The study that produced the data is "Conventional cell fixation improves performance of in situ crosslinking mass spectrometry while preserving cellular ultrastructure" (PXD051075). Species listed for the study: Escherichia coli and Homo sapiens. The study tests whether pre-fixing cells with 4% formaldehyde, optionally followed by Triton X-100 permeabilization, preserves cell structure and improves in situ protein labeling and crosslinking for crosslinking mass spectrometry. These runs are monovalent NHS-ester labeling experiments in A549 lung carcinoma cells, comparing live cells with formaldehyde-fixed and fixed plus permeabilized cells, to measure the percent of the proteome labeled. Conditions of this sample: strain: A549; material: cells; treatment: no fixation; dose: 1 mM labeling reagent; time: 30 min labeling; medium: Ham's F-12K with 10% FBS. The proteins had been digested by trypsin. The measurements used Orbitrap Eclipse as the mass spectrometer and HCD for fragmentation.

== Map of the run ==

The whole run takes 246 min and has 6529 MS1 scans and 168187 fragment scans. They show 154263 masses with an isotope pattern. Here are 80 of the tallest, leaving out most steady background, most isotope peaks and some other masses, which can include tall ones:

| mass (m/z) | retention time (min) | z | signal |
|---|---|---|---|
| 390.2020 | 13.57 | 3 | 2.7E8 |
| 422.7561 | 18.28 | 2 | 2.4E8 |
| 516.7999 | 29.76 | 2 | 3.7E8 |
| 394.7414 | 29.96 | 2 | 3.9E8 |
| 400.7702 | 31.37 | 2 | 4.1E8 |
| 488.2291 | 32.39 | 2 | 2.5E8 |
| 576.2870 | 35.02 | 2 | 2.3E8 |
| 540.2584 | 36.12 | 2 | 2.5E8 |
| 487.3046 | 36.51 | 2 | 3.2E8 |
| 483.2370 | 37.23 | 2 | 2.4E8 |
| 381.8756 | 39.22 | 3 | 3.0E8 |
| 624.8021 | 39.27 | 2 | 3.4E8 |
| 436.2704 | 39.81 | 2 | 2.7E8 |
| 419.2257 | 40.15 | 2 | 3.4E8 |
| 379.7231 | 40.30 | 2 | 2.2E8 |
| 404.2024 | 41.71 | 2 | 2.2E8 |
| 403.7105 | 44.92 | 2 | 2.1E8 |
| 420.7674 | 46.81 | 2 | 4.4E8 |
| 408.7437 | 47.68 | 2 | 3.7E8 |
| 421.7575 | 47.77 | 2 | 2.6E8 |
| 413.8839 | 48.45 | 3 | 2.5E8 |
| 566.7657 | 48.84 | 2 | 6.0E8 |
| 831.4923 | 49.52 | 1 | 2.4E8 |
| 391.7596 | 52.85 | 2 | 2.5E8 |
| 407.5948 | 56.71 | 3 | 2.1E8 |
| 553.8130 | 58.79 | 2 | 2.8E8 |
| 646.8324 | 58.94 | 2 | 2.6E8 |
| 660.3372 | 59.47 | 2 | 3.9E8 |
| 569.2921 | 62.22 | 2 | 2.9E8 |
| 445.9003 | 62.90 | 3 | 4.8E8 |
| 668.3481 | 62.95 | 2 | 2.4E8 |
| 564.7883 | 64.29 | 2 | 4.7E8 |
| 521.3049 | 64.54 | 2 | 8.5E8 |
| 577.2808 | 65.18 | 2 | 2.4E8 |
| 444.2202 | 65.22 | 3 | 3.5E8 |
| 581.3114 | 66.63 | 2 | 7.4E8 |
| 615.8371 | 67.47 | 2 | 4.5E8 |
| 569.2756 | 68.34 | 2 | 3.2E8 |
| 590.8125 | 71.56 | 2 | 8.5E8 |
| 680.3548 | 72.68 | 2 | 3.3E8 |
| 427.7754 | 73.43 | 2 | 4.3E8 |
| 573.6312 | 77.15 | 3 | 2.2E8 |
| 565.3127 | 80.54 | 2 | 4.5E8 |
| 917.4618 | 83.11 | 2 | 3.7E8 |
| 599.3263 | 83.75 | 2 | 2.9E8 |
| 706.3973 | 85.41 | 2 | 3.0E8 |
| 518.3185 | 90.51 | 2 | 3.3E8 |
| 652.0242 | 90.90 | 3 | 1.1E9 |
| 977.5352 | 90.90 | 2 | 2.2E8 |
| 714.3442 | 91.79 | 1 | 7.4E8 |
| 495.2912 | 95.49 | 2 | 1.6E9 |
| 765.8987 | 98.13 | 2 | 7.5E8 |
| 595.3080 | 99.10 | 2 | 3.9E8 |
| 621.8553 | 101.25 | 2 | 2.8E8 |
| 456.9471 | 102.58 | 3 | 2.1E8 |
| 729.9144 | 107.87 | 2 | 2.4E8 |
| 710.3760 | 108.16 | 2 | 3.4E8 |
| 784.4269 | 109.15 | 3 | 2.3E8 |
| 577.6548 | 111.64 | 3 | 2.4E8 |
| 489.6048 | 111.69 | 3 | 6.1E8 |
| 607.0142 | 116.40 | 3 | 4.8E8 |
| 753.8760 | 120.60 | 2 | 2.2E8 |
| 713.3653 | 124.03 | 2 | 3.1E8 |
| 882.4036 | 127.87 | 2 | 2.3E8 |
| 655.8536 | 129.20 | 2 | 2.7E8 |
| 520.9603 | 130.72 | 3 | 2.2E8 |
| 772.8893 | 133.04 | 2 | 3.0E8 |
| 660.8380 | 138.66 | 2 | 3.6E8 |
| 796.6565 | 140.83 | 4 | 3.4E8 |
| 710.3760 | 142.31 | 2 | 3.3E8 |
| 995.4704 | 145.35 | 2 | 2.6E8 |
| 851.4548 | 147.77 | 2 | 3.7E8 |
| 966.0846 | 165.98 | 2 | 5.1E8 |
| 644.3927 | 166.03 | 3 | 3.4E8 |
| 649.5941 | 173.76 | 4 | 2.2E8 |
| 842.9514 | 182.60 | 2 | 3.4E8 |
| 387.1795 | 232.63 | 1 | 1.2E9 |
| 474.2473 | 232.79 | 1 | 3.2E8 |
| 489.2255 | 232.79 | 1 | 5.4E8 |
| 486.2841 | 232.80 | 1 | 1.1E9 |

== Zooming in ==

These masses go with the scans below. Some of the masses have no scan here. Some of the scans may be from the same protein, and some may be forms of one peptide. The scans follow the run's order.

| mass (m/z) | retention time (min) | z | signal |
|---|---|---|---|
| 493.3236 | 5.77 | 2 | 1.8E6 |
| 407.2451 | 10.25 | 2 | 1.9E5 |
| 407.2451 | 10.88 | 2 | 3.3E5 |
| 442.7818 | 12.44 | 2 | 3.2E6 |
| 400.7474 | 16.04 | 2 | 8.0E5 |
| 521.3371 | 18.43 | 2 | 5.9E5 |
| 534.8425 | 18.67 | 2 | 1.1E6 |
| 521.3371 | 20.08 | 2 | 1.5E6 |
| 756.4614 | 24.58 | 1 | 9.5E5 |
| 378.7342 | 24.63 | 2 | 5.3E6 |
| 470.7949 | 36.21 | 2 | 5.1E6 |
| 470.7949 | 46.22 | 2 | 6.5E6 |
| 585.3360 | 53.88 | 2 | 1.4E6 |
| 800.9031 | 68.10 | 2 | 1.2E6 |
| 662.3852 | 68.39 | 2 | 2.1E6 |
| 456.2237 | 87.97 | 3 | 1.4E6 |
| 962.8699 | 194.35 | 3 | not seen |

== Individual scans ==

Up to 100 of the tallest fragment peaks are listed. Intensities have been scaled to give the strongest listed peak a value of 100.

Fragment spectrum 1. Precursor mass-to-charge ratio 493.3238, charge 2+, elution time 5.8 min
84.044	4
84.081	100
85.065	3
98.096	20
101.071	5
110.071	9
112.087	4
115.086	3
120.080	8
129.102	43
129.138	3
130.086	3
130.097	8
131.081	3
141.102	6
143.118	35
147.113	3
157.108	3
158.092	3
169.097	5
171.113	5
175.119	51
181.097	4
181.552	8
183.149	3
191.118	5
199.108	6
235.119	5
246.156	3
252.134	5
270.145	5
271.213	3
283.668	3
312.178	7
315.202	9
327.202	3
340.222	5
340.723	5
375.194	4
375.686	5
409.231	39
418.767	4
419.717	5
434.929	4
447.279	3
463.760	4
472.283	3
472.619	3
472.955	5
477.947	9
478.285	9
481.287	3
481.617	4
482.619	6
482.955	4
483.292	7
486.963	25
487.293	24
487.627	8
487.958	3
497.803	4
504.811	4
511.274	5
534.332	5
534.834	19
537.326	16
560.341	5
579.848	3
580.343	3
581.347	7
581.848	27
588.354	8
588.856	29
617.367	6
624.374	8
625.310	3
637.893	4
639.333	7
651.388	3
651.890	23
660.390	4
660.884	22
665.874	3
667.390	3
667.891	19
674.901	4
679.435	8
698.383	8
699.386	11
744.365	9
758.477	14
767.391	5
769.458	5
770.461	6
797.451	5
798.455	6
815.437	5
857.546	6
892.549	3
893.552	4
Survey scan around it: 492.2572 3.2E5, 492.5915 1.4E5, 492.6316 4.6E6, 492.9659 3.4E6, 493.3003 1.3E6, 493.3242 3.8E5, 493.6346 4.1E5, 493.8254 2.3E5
Best hit: KVVVSPTKK (confidence 0.45)
Interpreted peaks: K-NH3 immonium (84.081), y(1)-H2O (129.102), y(1)-NH3 (130.086), y(1) (147.113), y(5) (560.341), y(7) (758.477), y(8) (857.546)

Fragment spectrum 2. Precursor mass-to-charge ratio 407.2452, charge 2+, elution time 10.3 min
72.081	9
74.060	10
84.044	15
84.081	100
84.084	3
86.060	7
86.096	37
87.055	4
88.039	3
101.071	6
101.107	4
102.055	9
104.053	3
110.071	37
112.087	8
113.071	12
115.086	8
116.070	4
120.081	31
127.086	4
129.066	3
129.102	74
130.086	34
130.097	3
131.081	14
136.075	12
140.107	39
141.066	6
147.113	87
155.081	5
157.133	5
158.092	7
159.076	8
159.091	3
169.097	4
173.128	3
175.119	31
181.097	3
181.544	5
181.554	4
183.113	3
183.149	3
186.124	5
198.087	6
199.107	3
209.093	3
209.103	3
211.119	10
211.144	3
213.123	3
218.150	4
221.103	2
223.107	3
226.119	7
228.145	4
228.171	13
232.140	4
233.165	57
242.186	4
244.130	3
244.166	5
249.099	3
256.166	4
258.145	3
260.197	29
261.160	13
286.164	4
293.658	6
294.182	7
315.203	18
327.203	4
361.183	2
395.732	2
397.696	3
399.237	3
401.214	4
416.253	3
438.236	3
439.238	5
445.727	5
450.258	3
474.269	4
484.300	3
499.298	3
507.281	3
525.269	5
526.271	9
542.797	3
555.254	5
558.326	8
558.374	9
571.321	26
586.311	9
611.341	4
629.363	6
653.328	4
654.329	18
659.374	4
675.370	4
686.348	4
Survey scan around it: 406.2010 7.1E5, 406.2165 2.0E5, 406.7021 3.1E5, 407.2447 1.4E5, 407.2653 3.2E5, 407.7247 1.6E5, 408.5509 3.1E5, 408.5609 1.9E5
Best hit: K[Propionyl]AAATPAK (confidence 0.90)
Interpreted peaks: T immonium (74.060), K-NH3 immonium (84.081), K immonium (101.107), y(1)-H2O (129.102), y(1)-NH3 (130.086), y(1) (147.113), a(1) (157.133), y(2) (218.150), a(2) (228.171), b(2) (256.166), y(3) (315.203), b(3) (327.203), y(4) (416.253), y(6) (558.326), y(7) (629.363)

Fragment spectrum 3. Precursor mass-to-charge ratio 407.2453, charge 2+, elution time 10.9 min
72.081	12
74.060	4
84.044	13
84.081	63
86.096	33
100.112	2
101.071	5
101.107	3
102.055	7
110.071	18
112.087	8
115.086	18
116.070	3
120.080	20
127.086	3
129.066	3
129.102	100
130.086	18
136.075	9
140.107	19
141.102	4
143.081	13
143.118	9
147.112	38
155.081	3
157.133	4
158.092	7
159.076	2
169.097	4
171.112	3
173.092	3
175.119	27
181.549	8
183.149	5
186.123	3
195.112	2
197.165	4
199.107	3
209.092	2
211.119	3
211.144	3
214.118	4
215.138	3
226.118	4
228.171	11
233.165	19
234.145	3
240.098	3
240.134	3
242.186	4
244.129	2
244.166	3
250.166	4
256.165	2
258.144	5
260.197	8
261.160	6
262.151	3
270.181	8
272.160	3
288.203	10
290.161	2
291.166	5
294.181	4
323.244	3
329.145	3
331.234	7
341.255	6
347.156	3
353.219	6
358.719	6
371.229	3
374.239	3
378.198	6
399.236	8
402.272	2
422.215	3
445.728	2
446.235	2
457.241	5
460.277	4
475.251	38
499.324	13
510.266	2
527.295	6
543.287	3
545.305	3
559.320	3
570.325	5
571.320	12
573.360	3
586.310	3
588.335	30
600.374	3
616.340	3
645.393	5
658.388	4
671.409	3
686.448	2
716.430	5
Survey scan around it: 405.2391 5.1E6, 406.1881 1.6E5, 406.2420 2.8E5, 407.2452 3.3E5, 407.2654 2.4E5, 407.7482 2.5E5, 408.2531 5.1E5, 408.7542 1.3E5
Best hit: AAATPAK[Propionyl]K (confidence 0.40)
Interpreted peaks: T immonium (74.060), K-NH3 immonium (84.081), K immonium (101.107), a(2) (115.086), y(1)-H2O (129.102), y(1)-NH3 (130.086), b(2) (143.081), y(1) (147.112), a(3) (186.123), b(3) (214.118), y(4)²⁺ (250.166), y(2) (331.234), y(3) (402.272), y(4) (499.324), y(5) (600.374), y(6) (671.409)

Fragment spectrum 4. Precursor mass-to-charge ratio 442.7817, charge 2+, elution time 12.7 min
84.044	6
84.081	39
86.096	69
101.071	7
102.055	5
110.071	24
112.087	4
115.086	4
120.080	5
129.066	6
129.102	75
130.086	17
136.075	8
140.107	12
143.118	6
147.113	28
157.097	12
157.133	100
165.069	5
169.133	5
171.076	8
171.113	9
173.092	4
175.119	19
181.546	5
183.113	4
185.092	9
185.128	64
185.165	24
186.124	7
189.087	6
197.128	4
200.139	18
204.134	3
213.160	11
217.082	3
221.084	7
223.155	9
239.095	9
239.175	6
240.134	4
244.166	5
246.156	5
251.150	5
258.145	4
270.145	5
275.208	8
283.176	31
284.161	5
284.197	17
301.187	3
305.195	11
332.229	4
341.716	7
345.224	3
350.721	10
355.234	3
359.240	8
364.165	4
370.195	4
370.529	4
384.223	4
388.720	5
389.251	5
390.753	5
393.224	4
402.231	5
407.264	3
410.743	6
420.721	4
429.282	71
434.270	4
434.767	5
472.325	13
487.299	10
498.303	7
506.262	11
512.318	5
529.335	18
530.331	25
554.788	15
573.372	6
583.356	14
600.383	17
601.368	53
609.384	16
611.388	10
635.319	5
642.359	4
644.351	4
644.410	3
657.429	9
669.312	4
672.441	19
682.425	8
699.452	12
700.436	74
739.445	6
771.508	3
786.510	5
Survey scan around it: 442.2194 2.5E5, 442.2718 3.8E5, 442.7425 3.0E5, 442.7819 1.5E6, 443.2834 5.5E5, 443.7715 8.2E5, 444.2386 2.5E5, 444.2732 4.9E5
Best hit: ALVATPGKK (confidence 0.99)
Interpreted peaks: K-NH3 immonium (84.081), L/I immonium (86.096), y(1)-H2O (129.102), y(1)-NH3 (130.086), internal VA-CO (143.118), y(1) (147.113), a(2) (157.133), internal VA (171.113), internal AT (173.092), b(2) (185.128), internal LV-CO (185.165), internal GK (186.124), internal LV (213.160), internal ATP (270.145), y(2) (275.208), internal PGK (283.176), b(3) (284.197), y(6)²⁺ (301.187), y(3) (332.229), y(7)-H2O²⁺ (341.716), y(7)²⁺ (350.721), b(4) (355.234), internal TPGK (384.223), y(8)²⁺ (407.264), y(4) (429.282), p-NH3²⁺ (434.270), y(5)-H2O (512.318), y(5) (530.331), y(6)-H2O (583.356), y(6) (601.368), y(7)-H2O (682.425), y(7) (700.436)

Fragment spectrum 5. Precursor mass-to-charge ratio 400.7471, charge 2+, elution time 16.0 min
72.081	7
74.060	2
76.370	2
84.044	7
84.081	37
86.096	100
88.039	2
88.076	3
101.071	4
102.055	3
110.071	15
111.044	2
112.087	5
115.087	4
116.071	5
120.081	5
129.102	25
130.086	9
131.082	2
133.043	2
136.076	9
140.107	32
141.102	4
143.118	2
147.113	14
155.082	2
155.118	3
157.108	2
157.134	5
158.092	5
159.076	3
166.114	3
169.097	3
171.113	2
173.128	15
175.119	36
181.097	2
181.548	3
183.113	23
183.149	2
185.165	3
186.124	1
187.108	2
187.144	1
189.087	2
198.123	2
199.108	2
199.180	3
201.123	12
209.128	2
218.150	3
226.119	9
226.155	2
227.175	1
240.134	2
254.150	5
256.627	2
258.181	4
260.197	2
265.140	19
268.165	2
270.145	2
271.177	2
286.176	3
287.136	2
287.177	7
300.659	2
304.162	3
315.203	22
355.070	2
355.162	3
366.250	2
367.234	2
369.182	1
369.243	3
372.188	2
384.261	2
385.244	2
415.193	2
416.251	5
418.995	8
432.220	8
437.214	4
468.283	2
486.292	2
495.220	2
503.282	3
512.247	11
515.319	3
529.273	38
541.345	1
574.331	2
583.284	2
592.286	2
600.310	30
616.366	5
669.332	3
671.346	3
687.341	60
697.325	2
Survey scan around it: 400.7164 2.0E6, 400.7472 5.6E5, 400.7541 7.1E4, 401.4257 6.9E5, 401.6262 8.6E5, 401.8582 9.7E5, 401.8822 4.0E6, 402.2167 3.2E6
Best hit: K[Propionyl]TVTPAK (confidence 0.40)
Interpreted peaks: V immonium (72.081), T immonium (74.060), K-NH3 immonium (84.081), y(1)-H2O (129.102), y(1)-NH3 (130.086), y(1) (147.113), a(1) (157.134), y(2)-NH3 (201.123), y(2) (218.150), a(2) (258.181), b(2)-H2O (268.165), b(2) (286.176), y(3) (315.203), b(3)-H2O (367.234), b(3) (385.244), y(4) (416.251), b(4)-H2O (468.283), b(4) (486.292), y(5) (515.319), y(6) (616.366)

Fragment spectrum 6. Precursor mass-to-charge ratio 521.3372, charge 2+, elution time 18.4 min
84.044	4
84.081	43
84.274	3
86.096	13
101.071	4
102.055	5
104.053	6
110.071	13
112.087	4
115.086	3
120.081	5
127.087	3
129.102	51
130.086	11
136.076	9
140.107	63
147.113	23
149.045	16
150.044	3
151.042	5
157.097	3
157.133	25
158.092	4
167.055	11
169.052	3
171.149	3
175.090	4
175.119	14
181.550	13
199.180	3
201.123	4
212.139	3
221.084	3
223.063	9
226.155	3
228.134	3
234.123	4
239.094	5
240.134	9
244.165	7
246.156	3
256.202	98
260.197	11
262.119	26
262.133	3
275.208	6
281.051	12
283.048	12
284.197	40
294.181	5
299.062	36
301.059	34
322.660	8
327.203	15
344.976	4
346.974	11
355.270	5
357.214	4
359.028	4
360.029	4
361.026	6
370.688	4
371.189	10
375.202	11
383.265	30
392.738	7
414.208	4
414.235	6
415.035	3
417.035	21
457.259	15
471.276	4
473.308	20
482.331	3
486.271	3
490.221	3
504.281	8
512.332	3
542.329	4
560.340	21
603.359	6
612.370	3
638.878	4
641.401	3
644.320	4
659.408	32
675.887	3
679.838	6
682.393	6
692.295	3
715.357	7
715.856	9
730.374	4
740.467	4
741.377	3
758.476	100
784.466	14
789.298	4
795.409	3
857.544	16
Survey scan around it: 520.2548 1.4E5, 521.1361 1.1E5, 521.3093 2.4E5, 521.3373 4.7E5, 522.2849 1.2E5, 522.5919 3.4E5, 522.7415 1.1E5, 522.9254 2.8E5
Best hit: K[Propionyl]VVVSPTKK (confidence 0.90)
Interpreted peaks: K-NH3 immonium (84.081), y(1)-H2O (129.102), y(1)-NH3 (130.086), y(1) (147.113), a(1) (157.133), a(2) (256.202), y(2) (275.208), b(2) (284.197), internal PTK (327.203), a(3) (355.270), b(3) (383.265), internal SPTK (414.235), y(4) (473.308), b(4) (482.331), p-H2O²⁺ (512.332), y(5)-H2O (542.329), y(5) (560.340), y(6)-H2O (641.401), y(6) (659.408), y(7)-H2O (740.467), y(7) (758.476), y(8) (857.544)

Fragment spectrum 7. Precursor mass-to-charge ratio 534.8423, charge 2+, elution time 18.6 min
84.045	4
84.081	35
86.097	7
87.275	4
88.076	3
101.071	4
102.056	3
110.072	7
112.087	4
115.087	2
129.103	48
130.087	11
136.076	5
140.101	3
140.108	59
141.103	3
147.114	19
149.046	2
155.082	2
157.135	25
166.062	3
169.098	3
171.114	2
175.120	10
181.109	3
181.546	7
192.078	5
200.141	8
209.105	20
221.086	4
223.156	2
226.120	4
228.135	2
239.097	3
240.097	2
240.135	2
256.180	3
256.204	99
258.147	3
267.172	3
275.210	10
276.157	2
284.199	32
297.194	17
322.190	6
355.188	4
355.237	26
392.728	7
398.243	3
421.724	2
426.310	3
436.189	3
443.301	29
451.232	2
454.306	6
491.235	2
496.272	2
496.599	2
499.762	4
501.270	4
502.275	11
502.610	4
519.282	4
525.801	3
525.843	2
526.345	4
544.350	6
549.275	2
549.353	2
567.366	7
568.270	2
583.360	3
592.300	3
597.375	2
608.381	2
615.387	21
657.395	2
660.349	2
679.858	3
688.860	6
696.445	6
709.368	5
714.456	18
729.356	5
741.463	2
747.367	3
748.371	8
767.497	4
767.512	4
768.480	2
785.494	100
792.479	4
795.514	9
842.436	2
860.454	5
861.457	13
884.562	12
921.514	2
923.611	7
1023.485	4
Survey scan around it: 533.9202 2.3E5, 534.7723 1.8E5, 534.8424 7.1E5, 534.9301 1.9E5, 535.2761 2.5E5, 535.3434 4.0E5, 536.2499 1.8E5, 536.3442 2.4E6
Best hit: K[Propionyl]VAVATPAKK (confidence 0.90)
Interpreted peaks: K-NH3 immonium (84.081), y(1)-H2O (129.103), y(1)-NH3 (130.087), internal PA-CO (141.103), y(1) (147.114), a(1) (157.135), internal PA (169.098), internal VA (171.114), internal AK (200.141), a(2) (256.204), b(2)-NH3 (267.172), y(2) (275.210), b(2) (284.199), internal PAK (297.194), b(3) (355.237), internal TPAK (398.243), a(4) (426.310), y(4) (443.301), b(4) (454.306), p-H2O²⁺ (525.843), y(5) (544.350), y(6)-H2O (597.375), b(6)-H2O (608.381), y(6) (615.387), y(7)-H2O (696.445), y(7) (714.456), y(8) (785.494), y(9) (884.562)

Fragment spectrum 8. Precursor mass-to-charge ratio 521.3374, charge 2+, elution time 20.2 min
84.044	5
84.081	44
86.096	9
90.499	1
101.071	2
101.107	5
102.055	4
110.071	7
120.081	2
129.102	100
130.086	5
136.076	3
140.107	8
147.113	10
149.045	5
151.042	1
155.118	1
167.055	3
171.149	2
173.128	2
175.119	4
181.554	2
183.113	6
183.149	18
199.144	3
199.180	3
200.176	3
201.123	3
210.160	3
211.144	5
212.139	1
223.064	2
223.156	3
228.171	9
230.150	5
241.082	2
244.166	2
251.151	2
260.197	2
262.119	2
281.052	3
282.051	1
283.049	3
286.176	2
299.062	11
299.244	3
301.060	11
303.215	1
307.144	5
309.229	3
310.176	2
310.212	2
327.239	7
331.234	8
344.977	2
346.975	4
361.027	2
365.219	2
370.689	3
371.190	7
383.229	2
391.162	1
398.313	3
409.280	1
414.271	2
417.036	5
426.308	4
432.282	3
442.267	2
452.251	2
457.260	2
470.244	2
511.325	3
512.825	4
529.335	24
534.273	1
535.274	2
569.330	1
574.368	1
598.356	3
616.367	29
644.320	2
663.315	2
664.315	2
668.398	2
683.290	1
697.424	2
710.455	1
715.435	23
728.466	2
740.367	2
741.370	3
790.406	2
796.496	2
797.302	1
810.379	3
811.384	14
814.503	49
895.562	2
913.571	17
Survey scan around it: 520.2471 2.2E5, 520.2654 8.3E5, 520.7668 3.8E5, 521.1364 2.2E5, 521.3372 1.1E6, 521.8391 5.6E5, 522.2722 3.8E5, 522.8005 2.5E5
Best hit: KVVVSPTK[Propionyl]K (confidence 0.90)
Interpreted peaks: K-NH3 immonium (84.081), a(1) (101.107), y(1)-H2O (129.102), y(1)-NH3 (130.086), y(1) (147.113), a(2) (200.176), b(2)-H2O (210.160), b(2)-NH3 (211.144), b(2) (228.171), internal VVS (286.176), a(3) (299.244), b(3)-H2O (309.229), b(3)-NH3 (310.212), b(3) (327.239), y(2) (331.234), internal PTK[Propionyl]-H2O (365.219), internal PTK[Propionyl] (383.229), a(4) (398.313), b(4)-NH3 (409.280), y(3)-H2O (414.271), b(4) (426.308), y(3) (432.282), y(4)-H2O (511.325), p-NH3²⁺ (512.825), y(4) (529.335), y(5)-H2O (598.356), y(5) (616.367), y(6)-H2O (697.424), y(6) (715.435), y(7)-H2O (796.496), y(7) (814.503), b(8) (895.562), y(8) (913.571)

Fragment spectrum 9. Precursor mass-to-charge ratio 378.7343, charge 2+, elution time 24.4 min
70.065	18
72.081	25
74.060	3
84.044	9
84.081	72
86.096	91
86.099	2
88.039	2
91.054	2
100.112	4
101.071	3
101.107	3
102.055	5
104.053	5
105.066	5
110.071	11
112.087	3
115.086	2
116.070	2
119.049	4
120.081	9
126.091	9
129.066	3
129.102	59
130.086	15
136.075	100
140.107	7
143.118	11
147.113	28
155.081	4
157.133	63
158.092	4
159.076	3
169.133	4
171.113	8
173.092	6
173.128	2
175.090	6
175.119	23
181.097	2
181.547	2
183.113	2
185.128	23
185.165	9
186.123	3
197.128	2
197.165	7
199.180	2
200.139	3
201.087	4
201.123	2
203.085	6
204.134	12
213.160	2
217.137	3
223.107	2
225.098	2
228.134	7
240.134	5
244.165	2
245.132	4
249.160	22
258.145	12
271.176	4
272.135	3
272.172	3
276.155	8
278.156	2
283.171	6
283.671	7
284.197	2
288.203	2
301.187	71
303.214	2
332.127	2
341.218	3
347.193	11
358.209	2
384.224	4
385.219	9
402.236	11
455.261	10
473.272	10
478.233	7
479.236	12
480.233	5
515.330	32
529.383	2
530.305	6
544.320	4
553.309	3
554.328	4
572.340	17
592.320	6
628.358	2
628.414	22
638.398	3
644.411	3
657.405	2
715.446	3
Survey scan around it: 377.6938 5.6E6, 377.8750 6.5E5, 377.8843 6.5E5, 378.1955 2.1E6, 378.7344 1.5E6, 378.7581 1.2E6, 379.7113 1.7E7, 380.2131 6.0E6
Compared with scan 4, this peptide measures about 128.09 Da lighter. The peaks in common include that scan's b(2), b(3) and y(1). Shifted by that mass: scan 4's y(3) to 204.134 (y(2) here), y(4) to 301.187 (y(3) here), y(5) to 402.236 (y(4) here), y(6) to 473.272 (y(5) here), y(7) to 572.340 (y(6) here).
Best hit: ALVATPGK (confidence 0.99)
Interpreted peaks: P immonium (70.065), V immonium (72.081), T immonium (74.060), K-NH3 immonium (84.081), L/I immonium (86.096), K immonium (101.107), y(1)-H2O (129.102), y(1)-NH3 (130.086), y(1) (147.113), a(2) (157.133), b(2) (185.128), y(2)-H2O (186.123), y(2) (204.134), y(5)-H2O²⁺ (228.134), b(3) (284.197), y(3) (301.187), y(4)-H2O (384.224), y(4) (402.236), y(5)-H2O (455.261), y(5) (473.272), y(6)-H2O (554.328), y(6) (572.340)

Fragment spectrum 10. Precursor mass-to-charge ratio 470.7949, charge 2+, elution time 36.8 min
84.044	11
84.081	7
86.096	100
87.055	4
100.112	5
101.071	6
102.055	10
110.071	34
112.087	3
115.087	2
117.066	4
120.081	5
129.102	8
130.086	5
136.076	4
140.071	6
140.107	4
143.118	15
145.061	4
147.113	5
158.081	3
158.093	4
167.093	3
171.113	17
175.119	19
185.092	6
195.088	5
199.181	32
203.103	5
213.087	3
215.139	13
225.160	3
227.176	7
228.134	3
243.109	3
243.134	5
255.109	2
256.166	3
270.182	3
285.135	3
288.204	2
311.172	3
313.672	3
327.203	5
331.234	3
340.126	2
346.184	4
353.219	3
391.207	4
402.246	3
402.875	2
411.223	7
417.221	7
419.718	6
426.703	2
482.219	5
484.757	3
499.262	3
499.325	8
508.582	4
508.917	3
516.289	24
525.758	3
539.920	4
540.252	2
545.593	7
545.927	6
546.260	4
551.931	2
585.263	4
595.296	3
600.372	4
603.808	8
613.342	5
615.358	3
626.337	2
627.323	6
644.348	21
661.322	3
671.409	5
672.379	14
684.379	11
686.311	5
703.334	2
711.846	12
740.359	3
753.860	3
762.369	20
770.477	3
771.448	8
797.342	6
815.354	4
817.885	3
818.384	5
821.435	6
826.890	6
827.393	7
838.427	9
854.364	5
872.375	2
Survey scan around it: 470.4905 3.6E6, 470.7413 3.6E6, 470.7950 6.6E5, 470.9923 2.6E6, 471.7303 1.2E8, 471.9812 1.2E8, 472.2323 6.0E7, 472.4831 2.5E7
Best hit: VAVATPAK[Propionyl]K (confidence 0.40)
Interpreted peaks: K-NH3 immonium (84.081), y(1)-H2O (129.102), y(1)-NH3 (130.086), a(2) (143.118), y(1) (147.113), b(2) (171.113), b(3) (270.182), y(6)-H2O²⁺ (327.203), y(2) (331.234), y(4) (499.325), y(5) (600.372), y(6) (671.409), y(7) (770.477)

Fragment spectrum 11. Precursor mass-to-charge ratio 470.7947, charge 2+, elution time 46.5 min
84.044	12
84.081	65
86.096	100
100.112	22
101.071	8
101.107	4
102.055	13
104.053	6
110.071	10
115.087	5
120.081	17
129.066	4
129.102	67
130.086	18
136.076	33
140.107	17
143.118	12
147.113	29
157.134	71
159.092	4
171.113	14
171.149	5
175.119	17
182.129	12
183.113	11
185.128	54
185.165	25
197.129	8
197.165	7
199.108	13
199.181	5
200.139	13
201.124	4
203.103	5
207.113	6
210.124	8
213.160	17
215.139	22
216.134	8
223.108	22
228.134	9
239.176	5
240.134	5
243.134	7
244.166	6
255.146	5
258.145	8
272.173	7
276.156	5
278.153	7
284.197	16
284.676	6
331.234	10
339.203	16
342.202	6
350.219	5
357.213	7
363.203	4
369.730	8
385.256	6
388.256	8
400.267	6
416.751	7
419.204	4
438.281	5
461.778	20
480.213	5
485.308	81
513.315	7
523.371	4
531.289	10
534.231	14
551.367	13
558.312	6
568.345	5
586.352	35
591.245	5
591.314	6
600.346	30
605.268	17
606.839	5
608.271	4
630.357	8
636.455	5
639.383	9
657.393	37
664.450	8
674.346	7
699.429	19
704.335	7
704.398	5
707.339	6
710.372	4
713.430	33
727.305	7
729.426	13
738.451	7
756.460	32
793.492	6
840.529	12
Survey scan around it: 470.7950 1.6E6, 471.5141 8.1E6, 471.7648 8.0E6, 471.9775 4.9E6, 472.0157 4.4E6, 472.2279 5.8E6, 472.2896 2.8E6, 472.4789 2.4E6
Against scan 4, this peptide measures about 56.03 Da heavier. Shared peaks include scan 4's b(2), b(3) and y(1). Shifted by that mass: scan 4's y(2) to 331.234, y(3) to 388.256, y(4) to 485.308, y(5) to 586.352, y(6) to 657.393.
Best hit: ALVATPGK[Propionyl]K (confidence 0.90)
Interpreted peaks: K-NH3 immonium (84.081), L/I immonium (86.096), K immonium (101.107), y(1)-H2O (129.102), y(1)-NH3 (130.086), y(1) (147.113), a(2) (157.134), b(2) (185.128), b(3) (284.197), y(5)-H2O²⁺ (284.676), y(2) (331.234), internal PGK[Propionyl] (339.203), y(7)-H2O²⁺ (369.730), y(3) (388.256), y(4) (485.308), y(5)-H2O (568.345), y(5) (586.352), y(6)-H2O (639.383), y(6) (657.393), y(7)-H2O (738.451), y(7) (756.460)

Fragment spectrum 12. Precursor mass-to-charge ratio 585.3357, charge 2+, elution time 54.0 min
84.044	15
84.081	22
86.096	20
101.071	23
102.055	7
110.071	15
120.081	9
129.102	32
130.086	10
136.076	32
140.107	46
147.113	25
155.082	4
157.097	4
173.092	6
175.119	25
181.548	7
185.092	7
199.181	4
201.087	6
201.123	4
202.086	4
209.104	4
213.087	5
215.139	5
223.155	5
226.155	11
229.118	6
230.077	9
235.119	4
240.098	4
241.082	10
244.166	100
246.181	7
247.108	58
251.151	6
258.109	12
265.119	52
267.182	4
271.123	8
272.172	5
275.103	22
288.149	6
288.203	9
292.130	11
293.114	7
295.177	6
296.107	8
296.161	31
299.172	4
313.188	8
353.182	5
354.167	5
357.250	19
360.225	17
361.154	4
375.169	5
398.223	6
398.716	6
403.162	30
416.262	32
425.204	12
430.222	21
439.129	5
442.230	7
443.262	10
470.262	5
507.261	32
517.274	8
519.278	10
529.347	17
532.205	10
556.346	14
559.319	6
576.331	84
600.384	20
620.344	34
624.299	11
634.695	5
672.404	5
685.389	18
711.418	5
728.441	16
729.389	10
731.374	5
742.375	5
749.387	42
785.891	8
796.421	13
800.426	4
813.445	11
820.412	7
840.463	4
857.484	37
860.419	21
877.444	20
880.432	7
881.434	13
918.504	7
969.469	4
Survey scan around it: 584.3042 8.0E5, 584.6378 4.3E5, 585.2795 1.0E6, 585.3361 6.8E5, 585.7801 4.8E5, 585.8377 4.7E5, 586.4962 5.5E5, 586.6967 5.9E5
Best hit: QK[Propionyl]EQAIGAIR (confidence 0.85)
Interpreted peaks: E-H2O immonium (84.044), L/I immonium (86.096), a(1) (101.071), E immonium (102.055), y(1) (175.119), y(2) (288.203), b(2)-H2O (295.177), b(2)-NH3 (296.161), b(2) (313.188), y(4) (416.262), b(3)-NH3 (425.204), b(3) (442.230), y(5) (529.347), p-H2O²⁺ (576.331), y(6) (600.384), b(5)-NH3 (624.299), y(7)-NH3 (711.418), y(7) (728.441), y(8)-NH3 (840.463), y(8) (857.484)

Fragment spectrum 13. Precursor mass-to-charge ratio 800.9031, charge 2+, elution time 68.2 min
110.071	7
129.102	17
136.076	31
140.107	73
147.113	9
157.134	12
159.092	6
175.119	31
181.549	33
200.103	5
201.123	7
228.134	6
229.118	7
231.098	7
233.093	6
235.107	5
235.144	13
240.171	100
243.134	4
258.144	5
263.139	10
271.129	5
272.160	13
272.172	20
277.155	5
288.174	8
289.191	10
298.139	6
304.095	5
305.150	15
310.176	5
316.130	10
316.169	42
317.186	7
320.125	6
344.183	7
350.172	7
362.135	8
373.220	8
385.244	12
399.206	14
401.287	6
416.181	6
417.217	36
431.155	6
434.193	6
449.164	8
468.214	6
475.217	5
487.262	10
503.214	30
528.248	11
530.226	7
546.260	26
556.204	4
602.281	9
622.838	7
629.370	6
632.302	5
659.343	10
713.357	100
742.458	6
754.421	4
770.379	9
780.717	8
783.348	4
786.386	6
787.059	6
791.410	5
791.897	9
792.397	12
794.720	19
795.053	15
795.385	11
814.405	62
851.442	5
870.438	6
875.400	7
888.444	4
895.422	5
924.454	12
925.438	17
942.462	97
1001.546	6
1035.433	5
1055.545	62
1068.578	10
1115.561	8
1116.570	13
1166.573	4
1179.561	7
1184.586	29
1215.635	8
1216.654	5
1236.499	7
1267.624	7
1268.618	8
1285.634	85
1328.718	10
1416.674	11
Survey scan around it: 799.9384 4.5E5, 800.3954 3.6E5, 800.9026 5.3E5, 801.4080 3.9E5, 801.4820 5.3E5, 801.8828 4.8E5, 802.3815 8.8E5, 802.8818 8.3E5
Best hit: K[Propionyl]MTEIQTPENTPR (confidence 0.90)
Interpreted peaks: a(1) (157.134), y(1) (175.119), internal TE (231.098), internal MT (233.093), internal EI (243.134), y(2) (272.172), a(2) (288.174), b(2) (316.169), internal TEI (344.183), internal MTE (362.135), y(3) (373.220), b(3)-H2O (399.206), b(3) (417.217), y(4) (487.262), b(4)-H2O (528.248), b(4) (546.260), b(5) (659.343), y(6) (713.357), b(6)-NH3 (770.379), p-H2O²⁺ (791.897), p-NH3²⁺ (792.397), y(7) (814.405), b(7)-H2O (870.438), b(7) (888.444), y(8)-H2O (924.454), y(8)-NH3 (925.438), y(8) (942.462), y(9) (1055.545), y(10)-H2O (1166.573), y(10) (1184.586), y(11)-H2O (1267.624), y(11)-NH3 (1268.618), y(11) (1285.634), y(12) (1416.674)

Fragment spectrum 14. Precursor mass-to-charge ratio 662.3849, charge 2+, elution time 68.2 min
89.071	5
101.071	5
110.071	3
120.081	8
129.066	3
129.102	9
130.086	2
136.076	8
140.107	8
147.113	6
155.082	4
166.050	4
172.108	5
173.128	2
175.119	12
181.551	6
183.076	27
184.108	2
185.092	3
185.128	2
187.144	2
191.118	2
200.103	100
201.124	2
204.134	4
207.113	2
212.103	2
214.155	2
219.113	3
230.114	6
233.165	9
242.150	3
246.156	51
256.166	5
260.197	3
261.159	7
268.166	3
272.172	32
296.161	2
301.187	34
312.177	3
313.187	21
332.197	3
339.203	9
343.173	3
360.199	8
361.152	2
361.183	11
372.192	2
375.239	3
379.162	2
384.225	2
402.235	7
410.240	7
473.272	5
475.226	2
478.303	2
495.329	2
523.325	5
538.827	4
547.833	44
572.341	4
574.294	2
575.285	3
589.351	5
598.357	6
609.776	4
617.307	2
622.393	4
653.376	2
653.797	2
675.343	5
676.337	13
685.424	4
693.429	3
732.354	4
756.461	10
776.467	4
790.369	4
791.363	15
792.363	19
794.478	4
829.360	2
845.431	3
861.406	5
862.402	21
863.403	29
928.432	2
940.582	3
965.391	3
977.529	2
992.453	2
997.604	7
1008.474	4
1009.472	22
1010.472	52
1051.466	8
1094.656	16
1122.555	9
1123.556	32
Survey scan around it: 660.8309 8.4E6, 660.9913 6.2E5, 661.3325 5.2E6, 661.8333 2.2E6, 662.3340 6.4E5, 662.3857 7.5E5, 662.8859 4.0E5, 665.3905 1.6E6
Compared with scan 9, the neutral mass is about 567.30 Da heavier. The peaks in common include scan 9's y(1), y(2), y(3), y(4), y(5) and y(6).
Best hit: GATPGK[Propionyl]ALVATPGK (confidence 0.90)
Interpreted peaks: a(2) (101.071), b(2) (129.066), y(1)-H2O (129.102), y(1)-NH3 (130.086), y(1) (147.113), y(2) (204.134), b(3)-H2O (212.103), b(3) (230.114), y(3) (301.187), internal GK[Propionyl]A (313.187), internal PGK[Propionyl] (339.203), y(4)-H2O (384.225), y(4) (402.235), internal PGK[Propionyl]A (410.240), y(5) (473.272), internal PGK[Propionyl]AL (523.325), y(11)-H2O²⁺ (538.827), y(11)²⁺ (547.833), y(6) (572.341), y(12)-H2O²⁺ (589.351), y(12)²⁺ (598.357), internal PGK[Propionyl]ALV (622.393), p-H2O²⁺ (653.376), y(7) (685.424), y(8) (756.461), y(9) (940.582), y(10) (997.604), y(11) (1094.656)

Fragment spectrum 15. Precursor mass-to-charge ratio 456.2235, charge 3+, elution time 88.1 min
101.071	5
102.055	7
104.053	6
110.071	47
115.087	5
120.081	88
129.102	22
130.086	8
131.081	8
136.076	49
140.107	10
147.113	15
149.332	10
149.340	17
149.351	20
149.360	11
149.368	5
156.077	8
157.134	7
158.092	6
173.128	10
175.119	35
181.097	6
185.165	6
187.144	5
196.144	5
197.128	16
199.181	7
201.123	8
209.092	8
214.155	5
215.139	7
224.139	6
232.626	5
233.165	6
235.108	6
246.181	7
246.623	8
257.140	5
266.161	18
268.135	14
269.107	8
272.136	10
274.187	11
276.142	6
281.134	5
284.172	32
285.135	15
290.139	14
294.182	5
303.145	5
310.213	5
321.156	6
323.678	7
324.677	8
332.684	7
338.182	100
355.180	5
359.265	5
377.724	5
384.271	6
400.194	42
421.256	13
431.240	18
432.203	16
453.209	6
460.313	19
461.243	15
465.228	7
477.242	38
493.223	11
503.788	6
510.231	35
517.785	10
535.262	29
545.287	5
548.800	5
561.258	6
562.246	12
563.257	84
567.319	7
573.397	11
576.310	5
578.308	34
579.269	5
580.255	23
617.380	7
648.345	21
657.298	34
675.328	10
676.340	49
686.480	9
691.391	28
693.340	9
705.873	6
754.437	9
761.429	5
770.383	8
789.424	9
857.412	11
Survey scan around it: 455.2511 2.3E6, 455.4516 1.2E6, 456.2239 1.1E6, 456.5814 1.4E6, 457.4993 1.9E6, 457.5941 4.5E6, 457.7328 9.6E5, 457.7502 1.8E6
Best hit: QLMHSLFGDYR (confidence 0.99)
Interpreted peaks: a(1) (101.071), M immonium (104.053), H immonium (110.071), F immonium (120.081), Y immonium (136.076), y(1)-NH3 (158.092), internal SL-CO (173.128), y(1) (175.119), internal SL (201.123), a(2) (214.155), b(2)-H2O (224.139), b(4)-H2O²⁺ (246.623), internal MH (269.107), b(5)-H2O²⁺ (290.139), y(2)-NH3 (321.156), y(2) (338.182), b(3)-H2O (355.180), y(3) (453.209), b(4)-NH3 (493.223), y(4) (510.231), y(9)²⁺ (563.257), b(5)-H2O (579.269), b(5)-NH3 (580.255), y(5) (657.298), b(6)-NH3 (693.340), y(6) (770.383), y(7) (857.412)

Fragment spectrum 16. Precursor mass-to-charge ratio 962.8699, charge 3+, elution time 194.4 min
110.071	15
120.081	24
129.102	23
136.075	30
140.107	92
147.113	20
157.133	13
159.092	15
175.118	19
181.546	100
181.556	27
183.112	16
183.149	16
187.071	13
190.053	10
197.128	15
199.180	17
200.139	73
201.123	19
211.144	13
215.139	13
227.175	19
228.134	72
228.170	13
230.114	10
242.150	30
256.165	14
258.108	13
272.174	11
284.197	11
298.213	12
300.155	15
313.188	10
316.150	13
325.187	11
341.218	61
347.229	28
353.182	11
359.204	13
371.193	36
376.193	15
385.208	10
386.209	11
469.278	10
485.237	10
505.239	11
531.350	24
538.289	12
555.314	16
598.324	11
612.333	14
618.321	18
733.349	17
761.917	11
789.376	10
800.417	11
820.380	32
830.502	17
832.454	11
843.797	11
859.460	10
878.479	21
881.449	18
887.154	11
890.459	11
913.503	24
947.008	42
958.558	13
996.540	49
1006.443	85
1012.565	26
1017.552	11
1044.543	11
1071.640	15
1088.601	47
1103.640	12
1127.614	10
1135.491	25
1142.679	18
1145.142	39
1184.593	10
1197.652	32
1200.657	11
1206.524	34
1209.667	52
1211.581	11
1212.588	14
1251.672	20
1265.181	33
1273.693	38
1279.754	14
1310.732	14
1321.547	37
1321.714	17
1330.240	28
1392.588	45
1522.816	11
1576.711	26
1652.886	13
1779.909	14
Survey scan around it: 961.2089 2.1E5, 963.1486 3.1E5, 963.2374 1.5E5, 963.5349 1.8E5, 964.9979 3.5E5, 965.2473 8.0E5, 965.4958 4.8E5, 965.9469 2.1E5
Best hit: NLLQELK[Propionyl]VIQENEHALQK[Propionyl]DALSIK (confidence 0.90)
Interpreted peaks: H immonium (110.071), y(1)-H2O (129.102), y(1) (147.113), a(2) (200.139), b(2) (228.134), internal DAL (300.155), internal ALQ (313.188), b(3) (341.218), y(3) (347.229), internal LQE-H2O (353.182), internal LQE (371.193), b(4) (469.278), internal IQEN (485.237), y(5) (531.350), internal QELK[Propionyl] (555.314), b(5) (598.324), y(13)²⁺ (761.917), y(7) (830.502), y(15)²⁺ (890.459), y(16)²⁺ (947.008), y(8) (958.558), y(17)²⁺ (996.540), y(9) (1071.640), y(18)²⁺ (1088.601), y(10) (1142.679), y(19)²⁺ (1145.142), y(20)-H2O²⁺ (1200.657), y(20)²⁺ (1209.667), y(21)-NH3²⁺ (1265.181), y(21)²⁺ (1273.693), y(22)-NH3²⁺ (1321.714), y(22)²⁺ (1330.240), y(13) (1522.816), y(15) (1779.909)

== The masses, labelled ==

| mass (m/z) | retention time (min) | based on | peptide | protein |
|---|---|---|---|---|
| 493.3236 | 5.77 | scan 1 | KVVVSPTKK (only a guess) | NCL, if the peptide is right |
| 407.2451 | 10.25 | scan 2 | K[Propionyl]AAATPAK | NCL |
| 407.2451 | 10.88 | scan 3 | AAATPAK[Propionyl]K (only a guess) | NCL, if the peptide is right |
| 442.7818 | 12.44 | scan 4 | ALVATPGKK | NCL |
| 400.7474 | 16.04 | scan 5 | K[Propionyl]TVTPAK (only a guess) | NCL, if the peptide is right |
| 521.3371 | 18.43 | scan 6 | K[Propionyl]VVVSPTKK | NCL |
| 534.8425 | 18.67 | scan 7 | K[Propionyl]VAVATPAKK | NCL |
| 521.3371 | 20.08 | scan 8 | KVVVSPTK[Propionyl]K | NCL |
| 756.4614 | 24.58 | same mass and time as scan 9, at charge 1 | ALVATPGK | NCL |
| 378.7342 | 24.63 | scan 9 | ALVATPGK | NCL |
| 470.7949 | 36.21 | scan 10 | VAVATPAK[Propionyl]K (only a guess) | NCL, if the peptide is right |
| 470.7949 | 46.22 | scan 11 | ALVATPGK[Propionyl]K | NCL |
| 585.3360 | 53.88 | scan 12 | QK[Propionyl]EQAIGAIR | C8orf33 |
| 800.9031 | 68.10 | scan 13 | K[Propionyl]MTEIQTPENTPR | SMC4 |
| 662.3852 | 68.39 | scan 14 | GATPGK[Propionyl]ALVATPGK | NCL |
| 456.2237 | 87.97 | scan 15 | QLMHSLFGDYR | C8orf33 |
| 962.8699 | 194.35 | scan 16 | NLLQELK[Propionyl]VIQENEHALQK[Propionyl]DALSIK | SMC4 |

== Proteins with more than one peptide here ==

- Scans 2, 4, 6, 7, 8, 9, 11 and 14: 6 peptides of Nucleolin (NCL, P19338). These scans cover residues 63-80, 88-95 and 111-125 of its 710 residues. Scans 1, 3, 5 and 10 may belong here too.
- Scans 12 and 15: 2 peptides of UPF0488 protein C8orf33 (C8orf33, Q9H7E9). These scans cover residues 134-143 and 157-167 of its 229 residues.
- Scans 13 and 16: 2 peptides of Structural maintenance of chromosomes protein 4 (SMC4, Q9NTJ3). These scans cover residues 680-692 and 992-1015 of its 1288 residues.